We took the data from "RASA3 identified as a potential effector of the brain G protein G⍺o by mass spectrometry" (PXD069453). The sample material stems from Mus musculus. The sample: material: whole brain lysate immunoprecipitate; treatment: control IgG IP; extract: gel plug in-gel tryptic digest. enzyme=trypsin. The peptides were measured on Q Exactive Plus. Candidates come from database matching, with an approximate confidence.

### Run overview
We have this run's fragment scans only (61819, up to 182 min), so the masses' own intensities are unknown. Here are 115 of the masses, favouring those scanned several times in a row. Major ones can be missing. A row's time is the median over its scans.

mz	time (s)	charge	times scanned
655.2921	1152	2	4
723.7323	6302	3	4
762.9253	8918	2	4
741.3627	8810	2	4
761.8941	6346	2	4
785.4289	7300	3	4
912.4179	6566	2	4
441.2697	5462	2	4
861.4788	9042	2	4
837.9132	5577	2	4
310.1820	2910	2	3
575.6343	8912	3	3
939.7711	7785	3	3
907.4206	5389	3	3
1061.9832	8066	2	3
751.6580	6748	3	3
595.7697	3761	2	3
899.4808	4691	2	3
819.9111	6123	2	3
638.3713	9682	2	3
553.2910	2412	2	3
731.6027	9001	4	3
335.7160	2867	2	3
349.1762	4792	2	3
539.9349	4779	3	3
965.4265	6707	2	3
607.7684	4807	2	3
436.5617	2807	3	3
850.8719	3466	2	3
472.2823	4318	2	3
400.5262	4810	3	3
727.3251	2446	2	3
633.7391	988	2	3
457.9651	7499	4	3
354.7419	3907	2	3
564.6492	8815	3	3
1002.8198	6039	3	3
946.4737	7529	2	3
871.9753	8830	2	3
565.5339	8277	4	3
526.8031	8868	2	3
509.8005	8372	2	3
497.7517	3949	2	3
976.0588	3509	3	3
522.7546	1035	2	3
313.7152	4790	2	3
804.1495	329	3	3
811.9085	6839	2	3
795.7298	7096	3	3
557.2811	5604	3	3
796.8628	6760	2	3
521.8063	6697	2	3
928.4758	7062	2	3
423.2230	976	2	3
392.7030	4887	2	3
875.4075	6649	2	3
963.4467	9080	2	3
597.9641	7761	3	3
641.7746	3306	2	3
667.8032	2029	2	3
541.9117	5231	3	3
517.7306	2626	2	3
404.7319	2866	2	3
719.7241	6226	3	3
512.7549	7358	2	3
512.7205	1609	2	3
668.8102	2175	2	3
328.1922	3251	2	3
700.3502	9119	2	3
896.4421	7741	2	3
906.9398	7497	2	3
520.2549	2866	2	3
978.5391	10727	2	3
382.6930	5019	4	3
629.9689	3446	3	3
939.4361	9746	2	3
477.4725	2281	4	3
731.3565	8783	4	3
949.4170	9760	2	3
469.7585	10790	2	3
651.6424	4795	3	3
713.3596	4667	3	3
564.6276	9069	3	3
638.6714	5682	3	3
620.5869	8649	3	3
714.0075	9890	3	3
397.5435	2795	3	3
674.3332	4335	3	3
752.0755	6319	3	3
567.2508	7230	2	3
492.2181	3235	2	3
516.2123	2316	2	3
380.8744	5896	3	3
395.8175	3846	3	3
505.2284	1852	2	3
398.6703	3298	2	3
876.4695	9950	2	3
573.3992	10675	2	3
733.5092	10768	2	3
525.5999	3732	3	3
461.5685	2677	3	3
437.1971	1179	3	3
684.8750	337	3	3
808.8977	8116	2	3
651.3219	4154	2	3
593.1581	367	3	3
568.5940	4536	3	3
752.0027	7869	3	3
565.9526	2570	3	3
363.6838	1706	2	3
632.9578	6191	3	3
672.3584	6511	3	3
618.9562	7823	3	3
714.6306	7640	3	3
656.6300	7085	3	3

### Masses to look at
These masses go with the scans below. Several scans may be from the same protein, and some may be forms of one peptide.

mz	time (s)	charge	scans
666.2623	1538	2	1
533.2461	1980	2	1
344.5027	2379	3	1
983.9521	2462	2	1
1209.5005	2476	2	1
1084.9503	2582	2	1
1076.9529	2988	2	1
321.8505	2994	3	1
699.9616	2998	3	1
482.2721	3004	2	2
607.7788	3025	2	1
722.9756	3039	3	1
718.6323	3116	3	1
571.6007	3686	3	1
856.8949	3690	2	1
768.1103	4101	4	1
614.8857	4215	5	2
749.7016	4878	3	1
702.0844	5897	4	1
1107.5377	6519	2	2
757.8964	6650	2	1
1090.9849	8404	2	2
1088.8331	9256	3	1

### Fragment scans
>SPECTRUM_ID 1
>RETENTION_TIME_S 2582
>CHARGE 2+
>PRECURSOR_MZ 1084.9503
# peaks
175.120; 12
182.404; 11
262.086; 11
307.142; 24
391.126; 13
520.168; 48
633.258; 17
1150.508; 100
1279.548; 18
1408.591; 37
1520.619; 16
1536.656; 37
Ranked matches:
1. M[Oxidation]NEEIQEEPATSEDKDC[Carbamidomethyl]K [0.90]
Source protein: Ankyrin-2 (Ank2, Q8C8R3)
Ion assignments: 1150.508 y10, 520.168 b4, 1536.656 y13, 1408.591 y12, 307.142 y2, 1279.548 y11, 633.258 b5, 391.126 b3, 262.086 b2

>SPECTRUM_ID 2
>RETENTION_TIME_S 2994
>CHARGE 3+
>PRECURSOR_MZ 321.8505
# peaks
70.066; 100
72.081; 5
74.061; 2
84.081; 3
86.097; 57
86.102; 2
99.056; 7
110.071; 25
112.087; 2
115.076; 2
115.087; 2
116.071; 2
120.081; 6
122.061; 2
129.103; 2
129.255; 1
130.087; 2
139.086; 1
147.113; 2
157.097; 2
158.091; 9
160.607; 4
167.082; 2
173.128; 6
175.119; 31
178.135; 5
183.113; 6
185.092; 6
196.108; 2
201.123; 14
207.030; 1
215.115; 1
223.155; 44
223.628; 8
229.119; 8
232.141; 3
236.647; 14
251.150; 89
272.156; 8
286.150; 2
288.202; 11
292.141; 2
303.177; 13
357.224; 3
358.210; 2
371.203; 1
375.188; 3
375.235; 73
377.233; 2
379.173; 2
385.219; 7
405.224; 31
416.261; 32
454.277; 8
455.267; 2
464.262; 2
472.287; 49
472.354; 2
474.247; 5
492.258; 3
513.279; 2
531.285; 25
Ranked matches:
1. HLPGSPSIR [0.99]
Source protein: Ankyrin-2 (Ank2, Q8C8R3)
Ion assignments: 70.066 P immonium, 251.150 b2, 375.235 y3, 86.097 L/I immonium, 472.287 y4, 223.155 a2, 175.119 y1, 405.224 b4, 110.071 H immonium, 236.647 y4²⁺, 201.123 int. SI, 288.202 y2, 158.091 y1-NH3, 454.277 y4-H2O, 183.113 int. SI-H2O, 173.128 int. SI-CO, 185.092 int. SP, 474.247 b5-H2O, 492.258 b5, 357.224 y3-H2O, 286.150 b6-H2O²⁺, 464.262 a5, 358.210 y3-NH3, 167.082 int. SP-H2O, 112.087 R-NH3 immonium, 157.097 int. SP-CO

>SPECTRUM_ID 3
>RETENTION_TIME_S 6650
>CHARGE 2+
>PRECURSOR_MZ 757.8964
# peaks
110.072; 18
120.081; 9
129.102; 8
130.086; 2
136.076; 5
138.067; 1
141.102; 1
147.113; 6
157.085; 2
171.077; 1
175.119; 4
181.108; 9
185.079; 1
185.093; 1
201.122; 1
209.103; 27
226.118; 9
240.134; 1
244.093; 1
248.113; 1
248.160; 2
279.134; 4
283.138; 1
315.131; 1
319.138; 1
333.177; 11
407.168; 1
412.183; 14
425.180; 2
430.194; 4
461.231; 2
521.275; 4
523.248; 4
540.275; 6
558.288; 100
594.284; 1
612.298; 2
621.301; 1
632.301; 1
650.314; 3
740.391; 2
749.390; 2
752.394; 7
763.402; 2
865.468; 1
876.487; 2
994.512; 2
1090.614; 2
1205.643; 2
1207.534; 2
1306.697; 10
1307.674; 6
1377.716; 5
Ranked matches:
1. HATDTILIEC[Carbamidomethyl]LTK [0.99]
Source protein: Ankyrin-2 (Ank2, Q8C8R3)
Ion assignments: 209.103 b2, 110.072 H immonium, 1306.697 y11, 181.108 a2, 129.102 y1-H2O, 752.394 b7, 147.113 y1, 1377.716 y12, 521.275 y4, 650.314 y5, 425.180 b4, 130.086 y1-NH3, 876.487 y7, 749.390 p-NH3²⁺, 248.160 y2, 994.512 b9, 1090.614 y9, 1205.643 y10, 763.402 y6, 621.301 b6-H2O, 865.468 b8, 407.168 b4-H2O, 632.301 y5-H2O

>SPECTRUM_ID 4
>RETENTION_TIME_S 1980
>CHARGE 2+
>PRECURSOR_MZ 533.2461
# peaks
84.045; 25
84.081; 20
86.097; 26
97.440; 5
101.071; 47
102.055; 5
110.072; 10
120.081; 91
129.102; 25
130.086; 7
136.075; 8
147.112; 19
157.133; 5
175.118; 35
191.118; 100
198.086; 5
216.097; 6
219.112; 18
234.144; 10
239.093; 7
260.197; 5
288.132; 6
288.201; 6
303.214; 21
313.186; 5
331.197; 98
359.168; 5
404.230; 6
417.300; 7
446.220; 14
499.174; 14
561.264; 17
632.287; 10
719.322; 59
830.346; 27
Ranked matches:
1. AFQSGQ[Deamidated]DPSK [0.95]
Source protein: Ankyrin-2 (Ank2, Q8C8R3)
Ion assignments: 191.118 a2, 331.197 y3, 120.081 F immonium, 719.322 y7, 101.071 Q immonium, 830.346 y8-NH3, 129.102 y1-H2O, 84.045 Q-NH3 immonium, 84.081 K-NH3 immonium, 147.112 y1, 219.112 b2, 446.220 y4, 234.144 y2, 632.287 y6, 130.086 y1-NH3, 216.097 int. QS, 313.186 y3-H2O, 198.086 int. QS-H2O

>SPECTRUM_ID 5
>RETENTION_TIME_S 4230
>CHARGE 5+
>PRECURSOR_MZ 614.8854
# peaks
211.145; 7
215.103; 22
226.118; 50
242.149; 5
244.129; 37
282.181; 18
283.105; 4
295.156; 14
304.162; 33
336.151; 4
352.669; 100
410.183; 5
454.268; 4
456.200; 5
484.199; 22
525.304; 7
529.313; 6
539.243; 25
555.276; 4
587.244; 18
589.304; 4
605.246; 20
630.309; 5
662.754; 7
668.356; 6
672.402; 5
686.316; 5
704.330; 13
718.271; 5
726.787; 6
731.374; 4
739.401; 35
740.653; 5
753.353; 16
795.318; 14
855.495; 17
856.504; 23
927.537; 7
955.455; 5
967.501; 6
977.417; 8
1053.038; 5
Ranked matches:
1. DVDKPLAIDKDSLAHQDTC[Carbamidomethyl]EN[Deamidated]DREER [0.99]
Source protein: Ankyrin-2 (Ank2, Q8C8R3)
Ion assignments: 352.669 y5²⁺, 244.129 int. DK, 739.401 b7, 304.162 y2, 215.103 b2, 605.246 y9²⁺, 282.181 int. PLA, 795.318 y12²⁺, 295.156 y4²⁺, 704.330 y5, 662.754 y10²⁺, 211.145 int. PL, 668.356 b6, 967.501 b9, 726.787 y11²⁺, 410.183 y6²⁺, 686.316 y5-H2O, 718.271 y11-NH3²⁺, 454.268 int. DKPL, 589.304 y4, 555.276 b5

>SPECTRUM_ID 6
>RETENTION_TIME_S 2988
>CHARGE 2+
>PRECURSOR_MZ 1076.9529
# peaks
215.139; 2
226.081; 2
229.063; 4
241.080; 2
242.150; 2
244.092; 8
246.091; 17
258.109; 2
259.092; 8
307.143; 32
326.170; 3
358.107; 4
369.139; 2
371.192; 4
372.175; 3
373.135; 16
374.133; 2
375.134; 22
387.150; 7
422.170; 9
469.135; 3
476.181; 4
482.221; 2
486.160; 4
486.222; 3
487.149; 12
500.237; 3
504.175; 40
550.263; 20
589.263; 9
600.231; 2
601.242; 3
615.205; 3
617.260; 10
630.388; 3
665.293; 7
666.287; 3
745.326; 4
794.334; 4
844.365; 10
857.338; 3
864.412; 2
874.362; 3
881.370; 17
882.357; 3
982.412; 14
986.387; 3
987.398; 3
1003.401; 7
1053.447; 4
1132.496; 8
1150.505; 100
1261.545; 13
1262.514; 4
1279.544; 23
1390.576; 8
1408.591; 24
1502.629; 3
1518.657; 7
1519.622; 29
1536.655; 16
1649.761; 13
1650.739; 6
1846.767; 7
Relative to scan 1, the neutral mass is about 15.99 Da lighter. Shared peaks include scan 1's y2, y10, y11, y12 and y13. Moved by the same mass: scan 1's b2 to 246.091, b3 to 375.134, b4 to 504.175, b5 to 617.260.
Ranked matches:
1. MNEEIQEEPATSEDKDC[Carbamidomethyl]K [0.99]
Source protein: Ankyrin-2 (Ank2, Q8C8R3)
Ion assignments: 1150.505 y10, 504.175 b4, 307.143 y2, 1519.622 y13-NH3, 1408.591 y12, 1279.544 y11, 375.134 b3, 550.263 y4, 246.091 b2, 881.370 y7, 373.135 int. NEE, 1536.655 y13, 982.412 y8, 1261.545 y11-H2O, 487.149 b4-NH3, 617.260 b5, 422.170 y3, 589.263 a5, 259.092 int. EE, 1390.576 y12-H2O, 1132.496 y10-H2O, 244.092 int. NE, 387.150 int. QEE, 665.293 y5, 1003.401 b8, 1846.767 b16, 1518.657 y13-H2O, 1262.514 y11-NH3, 486.160 b4-H2O, 371.192 int. EIQ, 1053.447 y9, 794.334 y6, 358.107 b3-NH3, 745.326 b6, 229.063 b2-NH3, 476.181 a4, 601.242 int. PATSED, 874.362 b7, 486.222 int. NEEI, 857.338 b7-NH3, 500.237 int. EEIQ, 372.175 int. EEI, 987.398 b8-NH3 iso1, 986.387 b8-NH3, 226.081 int. NE-H2O, 600.231 b5-NH3, 242.150 int. IQ, 241.080 int. EE-H2O, 258.109 int. QE, 369.139 int. QEE-H2O

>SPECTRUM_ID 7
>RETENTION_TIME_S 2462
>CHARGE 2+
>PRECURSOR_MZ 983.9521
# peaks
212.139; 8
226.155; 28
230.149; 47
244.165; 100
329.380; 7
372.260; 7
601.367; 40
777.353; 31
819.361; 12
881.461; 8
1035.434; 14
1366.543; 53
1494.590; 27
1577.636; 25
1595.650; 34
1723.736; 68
Ranked matches:
1. ERAEGFESESEDGATKPK [0.85]
2. anything else [0.15]
Source protein: Ankyrin-2 (Ank2, Q8C8R3)
Ion assignments: 244.165 y2, 1723.736 b16, 1366.543 b12, 230.149 int. TK, 601.367 y6, 1595.650 b15, 226.155 y2-H2O, 1494.590 b14, 1577.636 b15-H2O, 1035.434 b9, 819.361 b7, 212.139 int. TK-H2O, 372.260 y3

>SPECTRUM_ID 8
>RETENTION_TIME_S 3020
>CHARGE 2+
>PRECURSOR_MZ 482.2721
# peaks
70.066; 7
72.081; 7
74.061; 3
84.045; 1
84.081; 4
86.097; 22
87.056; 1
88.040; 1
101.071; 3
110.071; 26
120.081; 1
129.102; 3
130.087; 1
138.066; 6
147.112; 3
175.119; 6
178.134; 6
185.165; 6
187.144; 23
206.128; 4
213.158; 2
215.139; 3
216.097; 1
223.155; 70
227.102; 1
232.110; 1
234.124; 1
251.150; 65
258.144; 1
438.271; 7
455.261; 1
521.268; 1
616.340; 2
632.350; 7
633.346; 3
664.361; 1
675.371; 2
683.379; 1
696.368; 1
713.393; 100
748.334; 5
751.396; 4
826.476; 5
Ranked matches:
1. HLPGSPSIR [0.95]
Source protein: Ankyrin-2 (Ank2, Q8C8R3)
Ion assignments: 713.393 y7, 223.155 a2, 251.150 b2, 110.071 H immonium, 86.097 L/I immonium, 70.066 P immonium, 175.119 y1, 826.476 y8, 616.340 y6, 696.368 y7-NH3, 455.261 y4-NH3

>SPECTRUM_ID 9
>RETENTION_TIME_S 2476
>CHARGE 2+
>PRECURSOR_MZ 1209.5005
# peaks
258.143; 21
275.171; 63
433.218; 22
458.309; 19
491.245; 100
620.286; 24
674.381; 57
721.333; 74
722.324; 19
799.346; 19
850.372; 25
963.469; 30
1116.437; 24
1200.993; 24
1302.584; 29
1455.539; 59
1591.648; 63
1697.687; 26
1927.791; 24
Ranked matches:
1. TVSGEESHC[Carbamidomethyl]ESHDLETESEQK [0.90]
Source protein: Ankyrin-2 (Ank2, Q8C8R3)
Ion assignments: 491.245 y4, 721.333 y6, 1591.648 y13, 275.171 y2, 1455.539 b13, 963.469 y8, 1302.584 y11, 1697.687 b15, 850.372 y7, 1200.993 p-NH3²⁺, 1927.791 b17, 1116.437 b10, 620.286 y5, 258.143 y2-NH3

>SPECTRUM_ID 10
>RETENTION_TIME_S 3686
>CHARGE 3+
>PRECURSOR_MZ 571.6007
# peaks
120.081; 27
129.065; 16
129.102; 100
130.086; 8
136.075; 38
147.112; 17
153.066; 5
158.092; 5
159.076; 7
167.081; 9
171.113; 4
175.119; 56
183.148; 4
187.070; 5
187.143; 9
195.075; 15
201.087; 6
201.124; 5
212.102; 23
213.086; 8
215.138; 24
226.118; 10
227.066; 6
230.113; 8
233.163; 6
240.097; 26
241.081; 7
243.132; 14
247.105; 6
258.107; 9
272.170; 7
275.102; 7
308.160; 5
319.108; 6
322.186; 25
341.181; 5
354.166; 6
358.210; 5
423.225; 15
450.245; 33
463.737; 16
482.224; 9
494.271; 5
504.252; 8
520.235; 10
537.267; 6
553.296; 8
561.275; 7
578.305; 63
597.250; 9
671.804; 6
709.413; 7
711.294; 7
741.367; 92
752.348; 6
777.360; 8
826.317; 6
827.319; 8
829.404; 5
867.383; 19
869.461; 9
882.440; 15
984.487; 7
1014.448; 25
Ranked matches:
1. QELEDNDKYQQFR [0.99]
Source protein: Ankyrin-2 (Ank2, Q8C8R3)
Ion assignments: 741.367 y5, 578.305 y4, 175.119 y1, 136.075 Y immonium, 450.245 y3, 120.081 F immonium, 240.097 b2-H2O, 322.186 y2, 215.138 int. EL-CO, 243.132 int. EL, 597.250 b5-H2O, 869.461 y6, 482.224 b4-H2O, 258.107 b2, 230.113 a2, 711.294 b6-H2O, 984.487 y7, 561.275 y4-NH3, 241.081 b2-NH3, 354.166 b3-NH3, 671.804 y10²⁺, 826.317 b7-H2O, 158.092 y1-NH3

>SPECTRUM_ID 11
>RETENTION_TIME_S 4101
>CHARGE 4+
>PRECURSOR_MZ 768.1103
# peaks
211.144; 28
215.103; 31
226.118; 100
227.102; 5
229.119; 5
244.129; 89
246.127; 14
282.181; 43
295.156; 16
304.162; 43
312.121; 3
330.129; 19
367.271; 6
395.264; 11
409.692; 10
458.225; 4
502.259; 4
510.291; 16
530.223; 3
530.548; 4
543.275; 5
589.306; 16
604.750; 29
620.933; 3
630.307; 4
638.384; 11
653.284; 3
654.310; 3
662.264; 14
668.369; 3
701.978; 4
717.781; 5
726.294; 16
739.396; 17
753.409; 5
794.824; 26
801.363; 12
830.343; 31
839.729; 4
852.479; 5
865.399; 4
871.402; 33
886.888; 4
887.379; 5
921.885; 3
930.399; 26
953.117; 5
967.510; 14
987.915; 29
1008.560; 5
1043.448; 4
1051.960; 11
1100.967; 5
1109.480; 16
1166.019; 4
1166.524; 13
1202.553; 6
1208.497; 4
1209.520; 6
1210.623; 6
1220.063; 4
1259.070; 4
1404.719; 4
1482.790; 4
Compared with scan 5, this peptide measures about 0.98 Da lighter. Recurring here: scan 5's b2, b6, b7, b9, y2, y4 and y4²⁺. Shifted by that mass, divided by the ion's charge: scan 5's y6²⁺ to 409.692, y9²⁺ to 604.750, y10²⁺ to 662.264, y11²⁺ to 726.294, y12²⁺ to 794.824.
Ranked matches:
1. DVDKPLAIDKDSLAHQDTC[Carbamidomethyl]ENDREER [0.99]
Source protein: Ankyrin-2 (Ank2, Q8C8R3)
Ion assignments: 244.129 int. DK, 304.162 y2, 282.181 int. PLA, 871.402 y22³⁺, 215.103 b2, 830.343 y13²⁺, 604.750 y9²⁺, 987.915 y16²⁺, 211.144 int. PL, 794.824 y12²⁺, 930.399 y15²⁺, 330.129 b3, 739.396 b7, 726.294 y11²⁺, 510.291 int. PLAID, 1109.480 y18²⁺, 589.306 y4, 295.156 y4²⁺, 967.510 b9, 662.264 y10²⁺, 801.363 y20³⁺, 1051.960 y17²⁺, 638.384 int. PLAIDK, 395.264 int. PLAI, 409.692 y6²⁺, 1210.623 b11, 852.479 b8, 1100.967 y18-NH3²⁺, 717.781 y11-NH3²⁺, 229.119 int. ID, 458.225 b4, 1043.448 y17-NH3²⁺, 1208.497 y9, 886.888 y14²⁺, 1166.019 y19²⁺, 921.885 y15-NH3²⁺, 312.121 b3-H2O, 668.369 b6, 530.223 y12³⁺

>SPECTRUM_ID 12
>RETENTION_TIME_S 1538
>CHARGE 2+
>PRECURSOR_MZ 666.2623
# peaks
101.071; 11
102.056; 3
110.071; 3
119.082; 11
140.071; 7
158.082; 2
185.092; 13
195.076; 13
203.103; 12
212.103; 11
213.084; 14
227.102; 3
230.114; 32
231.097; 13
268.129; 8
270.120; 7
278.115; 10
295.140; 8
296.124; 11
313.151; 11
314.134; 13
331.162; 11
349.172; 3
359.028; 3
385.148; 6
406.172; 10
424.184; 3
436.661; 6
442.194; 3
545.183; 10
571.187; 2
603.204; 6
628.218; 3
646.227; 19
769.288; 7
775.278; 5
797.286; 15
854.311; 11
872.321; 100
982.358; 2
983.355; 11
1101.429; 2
Ranked matches:
1. ETTQPETC[Carbamidomethyl]DGHG [0.99]
Source protein: Ankyrin-2 (Ank2, Q8C8R3)
Ion assignments: 872.321 y8, 230.114 int. TQ, 646.227 y6, 213.084 b2-H2O, 231.097 b2, 314.134 b3-H2O, 203.103 a2, 854.311 y8-H2O, 313.151 int. TTQ-H2O, 101.071 Q immonium, 983.355 y9-NH3, 331.162 int. TTQ, 212.103 int. TQ-H2O, 545.183 y5, 270.120 y3, 436.661 y8²⁺, 385.148 y4, 775.278 y7, 628.218 y6-H2O, 110.071 H immonium, 102.056 a1, 442.194 b4-H2O, 227.102 int. PE, 1101.429 y10, 982.358 y9-H2O

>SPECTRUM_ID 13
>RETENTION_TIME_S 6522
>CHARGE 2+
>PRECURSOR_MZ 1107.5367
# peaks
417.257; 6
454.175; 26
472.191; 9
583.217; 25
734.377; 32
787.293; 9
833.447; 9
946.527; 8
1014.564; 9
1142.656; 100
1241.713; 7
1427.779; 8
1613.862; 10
Ranked matches:
1. [Gln->pyro-Glu]-QMAGTEGEGEVPVLVTSENRK [0.90]
Source protein: Ankyrin-2 (Ank2, Q8C8R3)
Ion assignments: 1142.656 y10, 734.377 y6, 454.175 b5-H2O, 583.217 b6-H2O, 1613.862 y15, 472.191 b5, 787.293 b8, 833.447 y7, 1427.779 y13, 946.527 y8, 1241.713 y11, 417.257 y3

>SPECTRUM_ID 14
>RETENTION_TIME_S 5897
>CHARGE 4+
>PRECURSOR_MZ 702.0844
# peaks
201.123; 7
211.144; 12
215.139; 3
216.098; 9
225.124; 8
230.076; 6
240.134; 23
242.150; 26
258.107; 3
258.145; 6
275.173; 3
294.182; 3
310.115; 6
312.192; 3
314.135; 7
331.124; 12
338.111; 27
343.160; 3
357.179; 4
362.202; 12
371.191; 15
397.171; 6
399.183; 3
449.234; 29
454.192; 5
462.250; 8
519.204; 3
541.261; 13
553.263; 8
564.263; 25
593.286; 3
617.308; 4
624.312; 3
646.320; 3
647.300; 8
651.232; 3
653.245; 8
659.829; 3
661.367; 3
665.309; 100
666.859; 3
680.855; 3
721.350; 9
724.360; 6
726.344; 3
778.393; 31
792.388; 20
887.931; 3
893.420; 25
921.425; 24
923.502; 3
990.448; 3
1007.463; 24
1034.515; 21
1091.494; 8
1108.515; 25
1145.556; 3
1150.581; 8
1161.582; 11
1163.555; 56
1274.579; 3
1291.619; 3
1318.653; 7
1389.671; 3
Ranked matches:
1. VGT[Phospho]PTDIHSEKELPITNDITDSSQK [0.85]
2. VGTPT[Phospho]DIHSEKELPITNDITDSSQK [0.05]
The doubt is over which residue is modified.
Source protein: Ankyrin-2 (Ank2, Q8C8R3)
Ion assignments, assuming the first: 665.309 y6, 778.393 y7, 449.234 y4, 338.111 b3, 1108.515 y10, 564.263 y5, 893.420 y8, 1007.463 y9, 240.134 b3-H3PO4, 541.261 int. PITND, 331.124 int. TND, 362.202 y3, 211.144 int. LP, 216.098 int. TN, 553.263 b6-H3PO4, 647.300 y6-H2O, 1091.494 y10-NH3, 225.124 y4²⁺, 1318.653 y12, 314.135 int. PTD, 258.145 y2-NH3, 310.115 a3, 230.076 int. ND, 343.160 int. NDI, 990.448 y9-NH3, 294.182 int. PIT-H2O, 312.192 int. PIT, 651.232 b6, 275.173 y2, 659.829 y12²⁺, 215.139 int. IT

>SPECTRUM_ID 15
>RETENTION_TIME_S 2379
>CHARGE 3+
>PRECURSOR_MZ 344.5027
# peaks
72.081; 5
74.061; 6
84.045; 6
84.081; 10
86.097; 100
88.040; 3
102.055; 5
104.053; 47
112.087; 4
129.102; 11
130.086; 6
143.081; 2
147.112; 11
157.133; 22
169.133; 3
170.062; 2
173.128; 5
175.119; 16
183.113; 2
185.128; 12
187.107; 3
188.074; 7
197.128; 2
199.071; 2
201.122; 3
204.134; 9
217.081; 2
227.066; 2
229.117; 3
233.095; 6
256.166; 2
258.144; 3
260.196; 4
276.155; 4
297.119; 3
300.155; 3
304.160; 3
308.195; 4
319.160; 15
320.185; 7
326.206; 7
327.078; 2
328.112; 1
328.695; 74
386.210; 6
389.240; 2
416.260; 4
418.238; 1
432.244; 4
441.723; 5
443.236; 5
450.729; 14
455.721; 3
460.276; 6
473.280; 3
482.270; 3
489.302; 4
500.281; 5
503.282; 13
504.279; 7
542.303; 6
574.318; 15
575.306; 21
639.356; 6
Ranked matches:
1. MEDPVRER [0.99]
Source protein: Ankyrin-2 (Ank2, Q8C8R3)
Ion assignments: 328.695 y5²⁺, 104.053 M immonium, 175.119 y1, 450.729 y7²⁺, 320.185 y5-NH3²⁺, 386.210 y6²⁺, 542.303 y4-NH3, 233.095 a2, 84.045 E-H2O immonium, 639.356 y5-NH3, 72.081 V immonium, 441.723 y7-H2O²⁺, 443.236 y3-NH3, 102.055 E immonium, 112.087 R-NH3 immonium, 482.270 int. PVRE, 88.040 D immonium, 304.160 y2

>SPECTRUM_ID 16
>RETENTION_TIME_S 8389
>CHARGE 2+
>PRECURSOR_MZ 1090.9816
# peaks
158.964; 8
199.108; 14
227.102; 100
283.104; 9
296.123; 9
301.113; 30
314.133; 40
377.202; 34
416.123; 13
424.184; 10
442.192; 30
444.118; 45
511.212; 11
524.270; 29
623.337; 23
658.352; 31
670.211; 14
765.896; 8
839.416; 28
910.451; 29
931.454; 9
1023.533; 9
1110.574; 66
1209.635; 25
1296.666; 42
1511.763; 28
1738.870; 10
Ranked matches:
1. [Gln->pyro-Glu]-QDGC[Carbamidomethyl]PESQSVSLASEVFTEK [0.99]
Source protein: Ankyrin-2 (Ank2, Q8C8R3)
Ion assignments: 227.102 int. PE, 1110.574 y10, 444.118 b4, 1296.666 y12, 314.133 int. PES, 377.202 y3, 442.192 int. PESQ, 910.451 y8, 524.270 y4, 1511.763 y14, 839.416 y7, 1209.635 y11, 623.337 y5, 199.108 int. PE-CO, 670.211 b6, 416.123 a4, 1023.533 y9, 296.123 int. PES-H2O

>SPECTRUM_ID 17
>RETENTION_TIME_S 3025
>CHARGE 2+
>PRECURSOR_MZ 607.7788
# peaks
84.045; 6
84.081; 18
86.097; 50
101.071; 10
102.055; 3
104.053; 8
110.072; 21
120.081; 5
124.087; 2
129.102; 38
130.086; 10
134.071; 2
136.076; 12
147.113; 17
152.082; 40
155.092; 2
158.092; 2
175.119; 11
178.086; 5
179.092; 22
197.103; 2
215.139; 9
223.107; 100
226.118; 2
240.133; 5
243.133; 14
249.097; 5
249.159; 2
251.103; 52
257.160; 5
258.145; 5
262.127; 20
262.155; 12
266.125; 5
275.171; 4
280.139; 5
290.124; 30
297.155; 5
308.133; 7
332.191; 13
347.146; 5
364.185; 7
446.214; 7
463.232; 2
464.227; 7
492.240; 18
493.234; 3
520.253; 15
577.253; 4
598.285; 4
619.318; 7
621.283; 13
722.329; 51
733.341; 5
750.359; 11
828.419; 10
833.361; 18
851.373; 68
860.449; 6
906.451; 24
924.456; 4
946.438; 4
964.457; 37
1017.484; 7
Ranked matches:
1. SYIETETESR [0.99]
Source protein: Ankyrin-2 (Ank2, Q8C8R3)
Ion assignments: 223.107 a2, 851.373 y7, 251.103 b2, 722.329 y6, 86.097 L/I immonium, 964.457 y8, 833.361 y7-H2O, 492.240 y4, 243.133 int. IE, 621.283 y5, 136.076 Y immonium, 175.119 y1, 215.139 int. IE-CO, 364.185 b3, 84.045 E-H2O immonium, 946.438 y8-H2O, 102.055 E immonium, 158.092 y1-NH3

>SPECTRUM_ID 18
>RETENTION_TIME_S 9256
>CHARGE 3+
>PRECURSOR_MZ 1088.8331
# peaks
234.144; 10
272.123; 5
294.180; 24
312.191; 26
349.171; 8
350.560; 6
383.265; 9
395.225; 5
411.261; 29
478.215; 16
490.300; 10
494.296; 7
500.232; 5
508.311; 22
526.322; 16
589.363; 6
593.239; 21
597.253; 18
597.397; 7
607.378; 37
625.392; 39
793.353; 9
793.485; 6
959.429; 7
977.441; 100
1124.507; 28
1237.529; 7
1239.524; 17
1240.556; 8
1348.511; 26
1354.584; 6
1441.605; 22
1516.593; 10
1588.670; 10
Ranked matches:
1. TLPTLVPAPPSAEDESAFSDDFPSSLDEDSK [0.99]
Source protein: Ankyrin-2 (Ank2, Q8C8R3)
Ion assignments: 977.441 y9, 625.392 b6, 607.378 b6-H2O, 411.261 int. PTLV, 1124.507 y10, 312.191 b3, 294.180 b3-H2O, 1441.605 y13, 508.311 b5-H2O, 593.239 y5, 597.253 int. PPSAED, 1239.524 y11, 526.322 b5, 478.215 y4, 234.144 y2, 1588.670 y14, 793.353 y7, 349.171 y3, 597.397 a6, 959.429 y9-H2O, 1354.584 y12, 793.485 b8, 500.232 int. PSSLD, 395.225 b4-H2O, 272.123 int. PSS

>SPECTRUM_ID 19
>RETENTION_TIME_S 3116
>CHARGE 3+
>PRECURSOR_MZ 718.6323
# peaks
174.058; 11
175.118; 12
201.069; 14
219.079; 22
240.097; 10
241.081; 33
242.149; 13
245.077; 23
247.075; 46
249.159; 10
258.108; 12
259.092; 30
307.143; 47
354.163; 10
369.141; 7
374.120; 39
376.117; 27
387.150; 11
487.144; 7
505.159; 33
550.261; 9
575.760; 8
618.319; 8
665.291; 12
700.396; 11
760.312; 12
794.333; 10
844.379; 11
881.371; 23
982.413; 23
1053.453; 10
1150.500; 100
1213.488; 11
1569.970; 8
Relative to scan 6, this peptide measures about 0.98 Da heavier. The peaks in common include scan 6's y2, y4, y5, y6, y7, y8, y9 and y10. Shifted by that mass: scan 6's b2 to 247.075, b3 to 376.117, b4 to 505.159.
Ranked matches:
1. MN[Deamidated]EEIQEEPATSEDKDC[Carbamidomethyl]K [0.95]
Source protein: Ankyrin-2 (Ank2, Q8C8R3)
Ion assignments: 1150.500 y10, 307.143 y2, 247.075 b2, 374.120 int. N[Deamidated]EE, 241.081 int. EE-H2O, 505.159 b4, 259.092 int. EE, 376.117 b3, 881.371 y7, 982.413 y8, 245.077 int. N[Deamidated]E, 219.079 a2, 242.149 int. IQ, 760.312 y13-NH3²⁺, 258.108 int. QE, 665.291 y5, 387.150 int. QEE, 1053.453 y9, 794.333 y6, 240.097 int. QE-H2O, 550.261 y4, 575.760 y10²⁺, 369.141 int. QEE-H2O, 487.144 b4-H2O

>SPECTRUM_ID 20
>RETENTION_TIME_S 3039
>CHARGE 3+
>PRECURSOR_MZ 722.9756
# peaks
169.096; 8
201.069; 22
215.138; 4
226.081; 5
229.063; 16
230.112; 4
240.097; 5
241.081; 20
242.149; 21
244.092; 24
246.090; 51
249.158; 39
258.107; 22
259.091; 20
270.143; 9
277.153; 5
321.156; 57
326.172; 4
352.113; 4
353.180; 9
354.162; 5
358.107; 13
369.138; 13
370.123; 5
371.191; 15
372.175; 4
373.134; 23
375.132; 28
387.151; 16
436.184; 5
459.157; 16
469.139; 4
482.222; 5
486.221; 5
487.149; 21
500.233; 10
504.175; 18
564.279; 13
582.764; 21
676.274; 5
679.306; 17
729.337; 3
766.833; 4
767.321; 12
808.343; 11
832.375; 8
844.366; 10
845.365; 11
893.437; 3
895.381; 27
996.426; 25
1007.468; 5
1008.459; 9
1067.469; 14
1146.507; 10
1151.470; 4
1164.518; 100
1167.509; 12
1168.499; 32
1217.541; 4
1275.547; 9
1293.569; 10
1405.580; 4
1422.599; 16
Against scan 6, this peptide measures about 14.01 Da heavier. Recurring here: that scan's b2, b3 and b4. Moved by the same mass: scan 6's y2 to 321.156, y3 to 436.184, y4 to 564.279, y5 to 679.306, y6 to 808.343.
Ranked matches:
1. MNEEIQEEPATSEDKDC[Propionamide]K [0.75]
2. anything else [0.25]
Source protein: Ankyrin-2 (Ank2, Q8C8R3), if the peptide is right
Ion assignments: 1164.518 y10, 321.156 y2, 246.090 b2, 375.132 b3, 895.381 y7, 996.426 y8, 244.092 int. NE, 373.134 int. NEE, 258.107 int. QE, 487.149 b4-NH3, 582.764 y10²⁺, 242.149 int. IQ, 241.081 int. EE-H2O, 259.091 int. EE, 504.175 b4, 679.306 y5, 1422.599 y12, 387.151 int. QEE, 229.063 b2-NH3, 371.191 int. EIQ, 1067.469 y9, 358.107 b3-NH3, 564.279 y4, 369.138 int. QEE-H2O, 767.321 y13-NH3²⁺, 808.343 y6, 1146.507 y10-H2O, 1293.569 y11, 500.233 int. EEIQ, 353.180 int. EIQ-H2O, 270.143 int. PAT, 1275.547 y11-H2O, 169.096 int. PA, 832.375 y14²⁺, 226.081 int. NE-H2O, 436.184 y3, 354.162 int. EEI-H2O, 240.097 int. QE-H2O, 486.221 int. NEEI, 766.833 y13-H2O²⁺, 372.175 int. EEI, 1405.580 y12-NH3, 230.112 int. QE-CO

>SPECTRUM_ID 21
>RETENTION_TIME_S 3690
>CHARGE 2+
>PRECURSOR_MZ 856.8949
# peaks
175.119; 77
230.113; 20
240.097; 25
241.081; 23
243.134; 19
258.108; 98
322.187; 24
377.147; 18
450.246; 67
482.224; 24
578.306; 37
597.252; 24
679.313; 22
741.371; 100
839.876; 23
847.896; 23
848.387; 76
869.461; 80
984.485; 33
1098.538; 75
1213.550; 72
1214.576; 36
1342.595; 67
The same neutral mass as scan 10, at another charge and at about the same time. The peaks in common include that scan's b2, y1, y2, y3, y4, y5, y6 and y7.
Ranked matches:
1. QELEDNDKYQQFR [0.99]
Source protein: Ankyrin-2 (Ank2, Q8C8R3)
Ion assignments: 741.371 y5, 258.108 b2, 869.461 y6, 175.119 y1, 848.387 p-NH3²⁺, 1098.538 y8, 1213.550 y9, 1342.595 y10, 450.246 y3, 578.306 y4, 984.485 y7, 240.097 b2-H2O, 482.224 b4-H2O, 322.187 y2, 597.252 b5-H2O, 241.081 b2-NH3, 847.896 p-H2O²⁺, 230.113 a2, 243.134 int. EL

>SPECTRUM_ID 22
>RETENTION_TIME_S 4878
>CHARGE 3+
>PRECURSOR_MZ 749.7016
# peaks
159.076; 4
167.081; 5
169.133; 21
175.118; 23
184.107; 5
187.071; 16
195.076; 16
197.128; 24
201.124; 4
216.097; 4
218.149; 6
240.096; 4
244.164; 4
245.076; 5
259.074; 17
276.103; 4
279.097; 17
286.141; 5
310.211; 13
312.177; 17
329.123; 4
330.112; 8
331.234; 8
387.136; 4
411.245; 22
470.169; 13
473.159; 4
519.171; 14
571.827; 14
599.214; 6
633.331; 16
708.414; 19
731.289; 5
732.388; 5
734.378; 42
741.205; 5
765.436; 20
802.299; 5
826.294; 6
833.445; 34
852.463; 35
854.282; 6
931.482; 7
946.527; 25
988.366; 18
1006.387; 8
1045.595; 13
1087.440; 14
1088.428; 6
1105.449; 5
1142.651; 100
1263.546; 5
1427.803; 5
Compared with scan 13, this peptide measures about 33.02 Da heavier. The peaks in common include that scan's y6, y7, y8, y10 and y13.
Ranked matches:
1. QM[Oxidation]AGTEGEGEVPVLVTSENRK [0.90]
Source protein: Ankyrin-2 (Ank2, Q8C8R3)
Ion assignments: 1142.651 y10, 734.378 y6, 833.445 y7, 946.527 y8, 197.128 int. VP, 169.133 int. VP-CO, 988.366 b10-H2O, 259.074 b2-NH3, 187.071 int. EG, 633.331 y5, 571.827 y10²⁺, 1087.440 b11-H2O, 310.211 int. PVL, 1045.595 y9, 330.112 b3-NH3, 1006.387 b10, 1088.428 b11-NH3, 802.299 b8-H2O, 1105.449 b11, 286.141 int. GEV, 1427.803 y13, 387.136 b4-NH3, 159.076 int. GT, 329.123 b3-H2O, 276.103 b2, 201.124 int. VT

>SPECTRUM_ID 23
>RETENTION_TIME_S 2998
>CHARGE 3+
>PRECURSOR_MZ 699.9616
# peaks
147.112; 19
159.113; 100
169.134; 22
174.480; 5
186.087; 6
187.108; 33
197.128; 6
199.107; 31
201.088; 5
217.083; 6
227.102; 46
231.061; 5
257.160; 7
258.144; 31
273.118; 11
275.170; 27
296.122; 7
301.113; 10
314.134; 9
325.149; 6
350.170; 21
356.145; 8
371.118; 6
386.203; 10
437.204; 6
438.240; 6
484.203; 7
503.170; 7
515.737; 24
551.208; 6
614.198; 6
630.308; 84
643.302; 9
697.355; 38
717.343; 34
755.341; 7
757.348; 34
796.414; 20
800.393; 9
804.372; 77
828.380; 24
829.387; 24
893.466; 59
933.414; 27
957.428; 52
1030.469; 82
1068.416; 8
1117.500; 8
Ranked matches:
1. SVYSGQDDESPESSPEEQK [0.99]
Source protein: Ankyrin-2 (Ank2, Q8C8R3)
Ion assignments: 159.113 a2, 630.308 y5, 1030.469 y9, 804.372 y7, 227.102 int. PE, 717.343 y6, 187.108 b2, 199.107 int. PE-CO, 258.144 y2-NH3, 275.170 y2, 933.414 y8, 515.737 y9²⁺, 350.170 b3, 147.112 y1, 273.118 int. SGQ, 386.203 y3-H2O, 301.113 int. GQD, 314.134 int. ESP, 1117.500 y10, 1068.416 b10, 356.145 int. PEE, 257.160 y2-H2O, 296.122 int. ESP-H2O, 484.203 int. PEEQ, 217.083 int. ES, 186.087 int. GQ, 437.204 b4, 231.061 int. DD

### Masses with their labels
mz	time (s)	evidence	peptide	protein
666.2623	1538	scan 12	ETTQPETC[Carbamidomethyl]DGHG	Ank2
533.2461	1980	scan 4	AFQSGQ[Deamidated]DPSK	Ank2
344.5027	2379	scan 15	MEDPVRER	Ank2
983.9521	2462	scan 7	ERAEGFESESEDGATKPK	Ank2
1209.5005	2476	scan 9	TVSGEESHC[Carbamidomethyl]ESHDLETESEQK	Ank2
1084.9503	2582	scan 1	M[Oxidation]NEEIQEEPATSEDKDC[Carbamidomethyl]K	Ank2
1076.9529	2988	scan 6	MNEEIQEEPATSEDKDC[Carbamidomethyl]K	Ank2
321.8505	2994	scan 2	HLPGSPSIR	Ank2
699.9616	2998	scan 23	SVYSGQDDESPESSPEEQK	Ank2
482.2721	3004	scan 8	HLPGSPSIR	Ank2
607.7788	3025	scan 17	SYIETETESR	Ank2
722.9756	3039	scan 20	MNEEIQEEPATSEDKDC[Propionamide]K (uncertain)	Ank2, if the peptide is right
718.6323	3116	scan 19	MN[Deamidated]EEIQEEPATSEDKDC[Carbamidomethyl]K	Ank2
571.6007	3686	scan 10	QELEDNDKYQQFR	Ank2
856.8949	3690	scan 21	QELEDNDKYQQFR	Ank2
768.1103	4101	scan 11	DVDKPLAIDKDSLAHQDTC[Carbamidomethyl]ENDREER	Ank2
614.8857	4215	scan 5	DVDKPLAIDKDSLAHQDTC[Carbamidomethyl]EN[Deamidated]DREER	Ank2
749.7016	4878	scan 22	QM[Oxidation]AGTEGEGEVPVLVTSENRK	Ank2
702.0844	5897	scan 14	VGT[Phospho]PTDIHSEKELPITNDITDSSQK (site uncertain)	Ank2
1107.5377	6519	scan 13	[Gln->pyro-Glu]-QMAGTEGEGEVPVLVTSENRK	Ank2
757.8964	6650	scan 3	HATDTILIEC[Carbamidomethyl]LTK	Ank2
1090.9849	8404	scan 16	[Gln->pyro-Glu]-QDGC[Carbamidomethyl]PESQSVSLASEVFTEK	Ank2
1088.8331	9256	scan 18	TLPTLVPAPPSAEDESAFSDDFPSSLDEDSK	Ank2

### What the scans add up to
- Scans 1, 2, 3, 4, 5, 6, 7, 8, 9, 10, 11, 12, 13, 14, 15, 16, 17, 18, 19, 21, 22 and 23: 16 peptides of Ankyrin-2 (Ank2, Q8C8R3). These scans cover residues 1896-1904, 1956-1965, 2043-2050, 2105-2117, 2230-2254, 2286-2305, 2598-2618, 2683-2700, 2725-2736, 2760-2785, 2937-2957, 3217-3235, 3261-3291, 3362-3389 and 3580-3592 of its 3898 residues. Scan 20 may belong here too.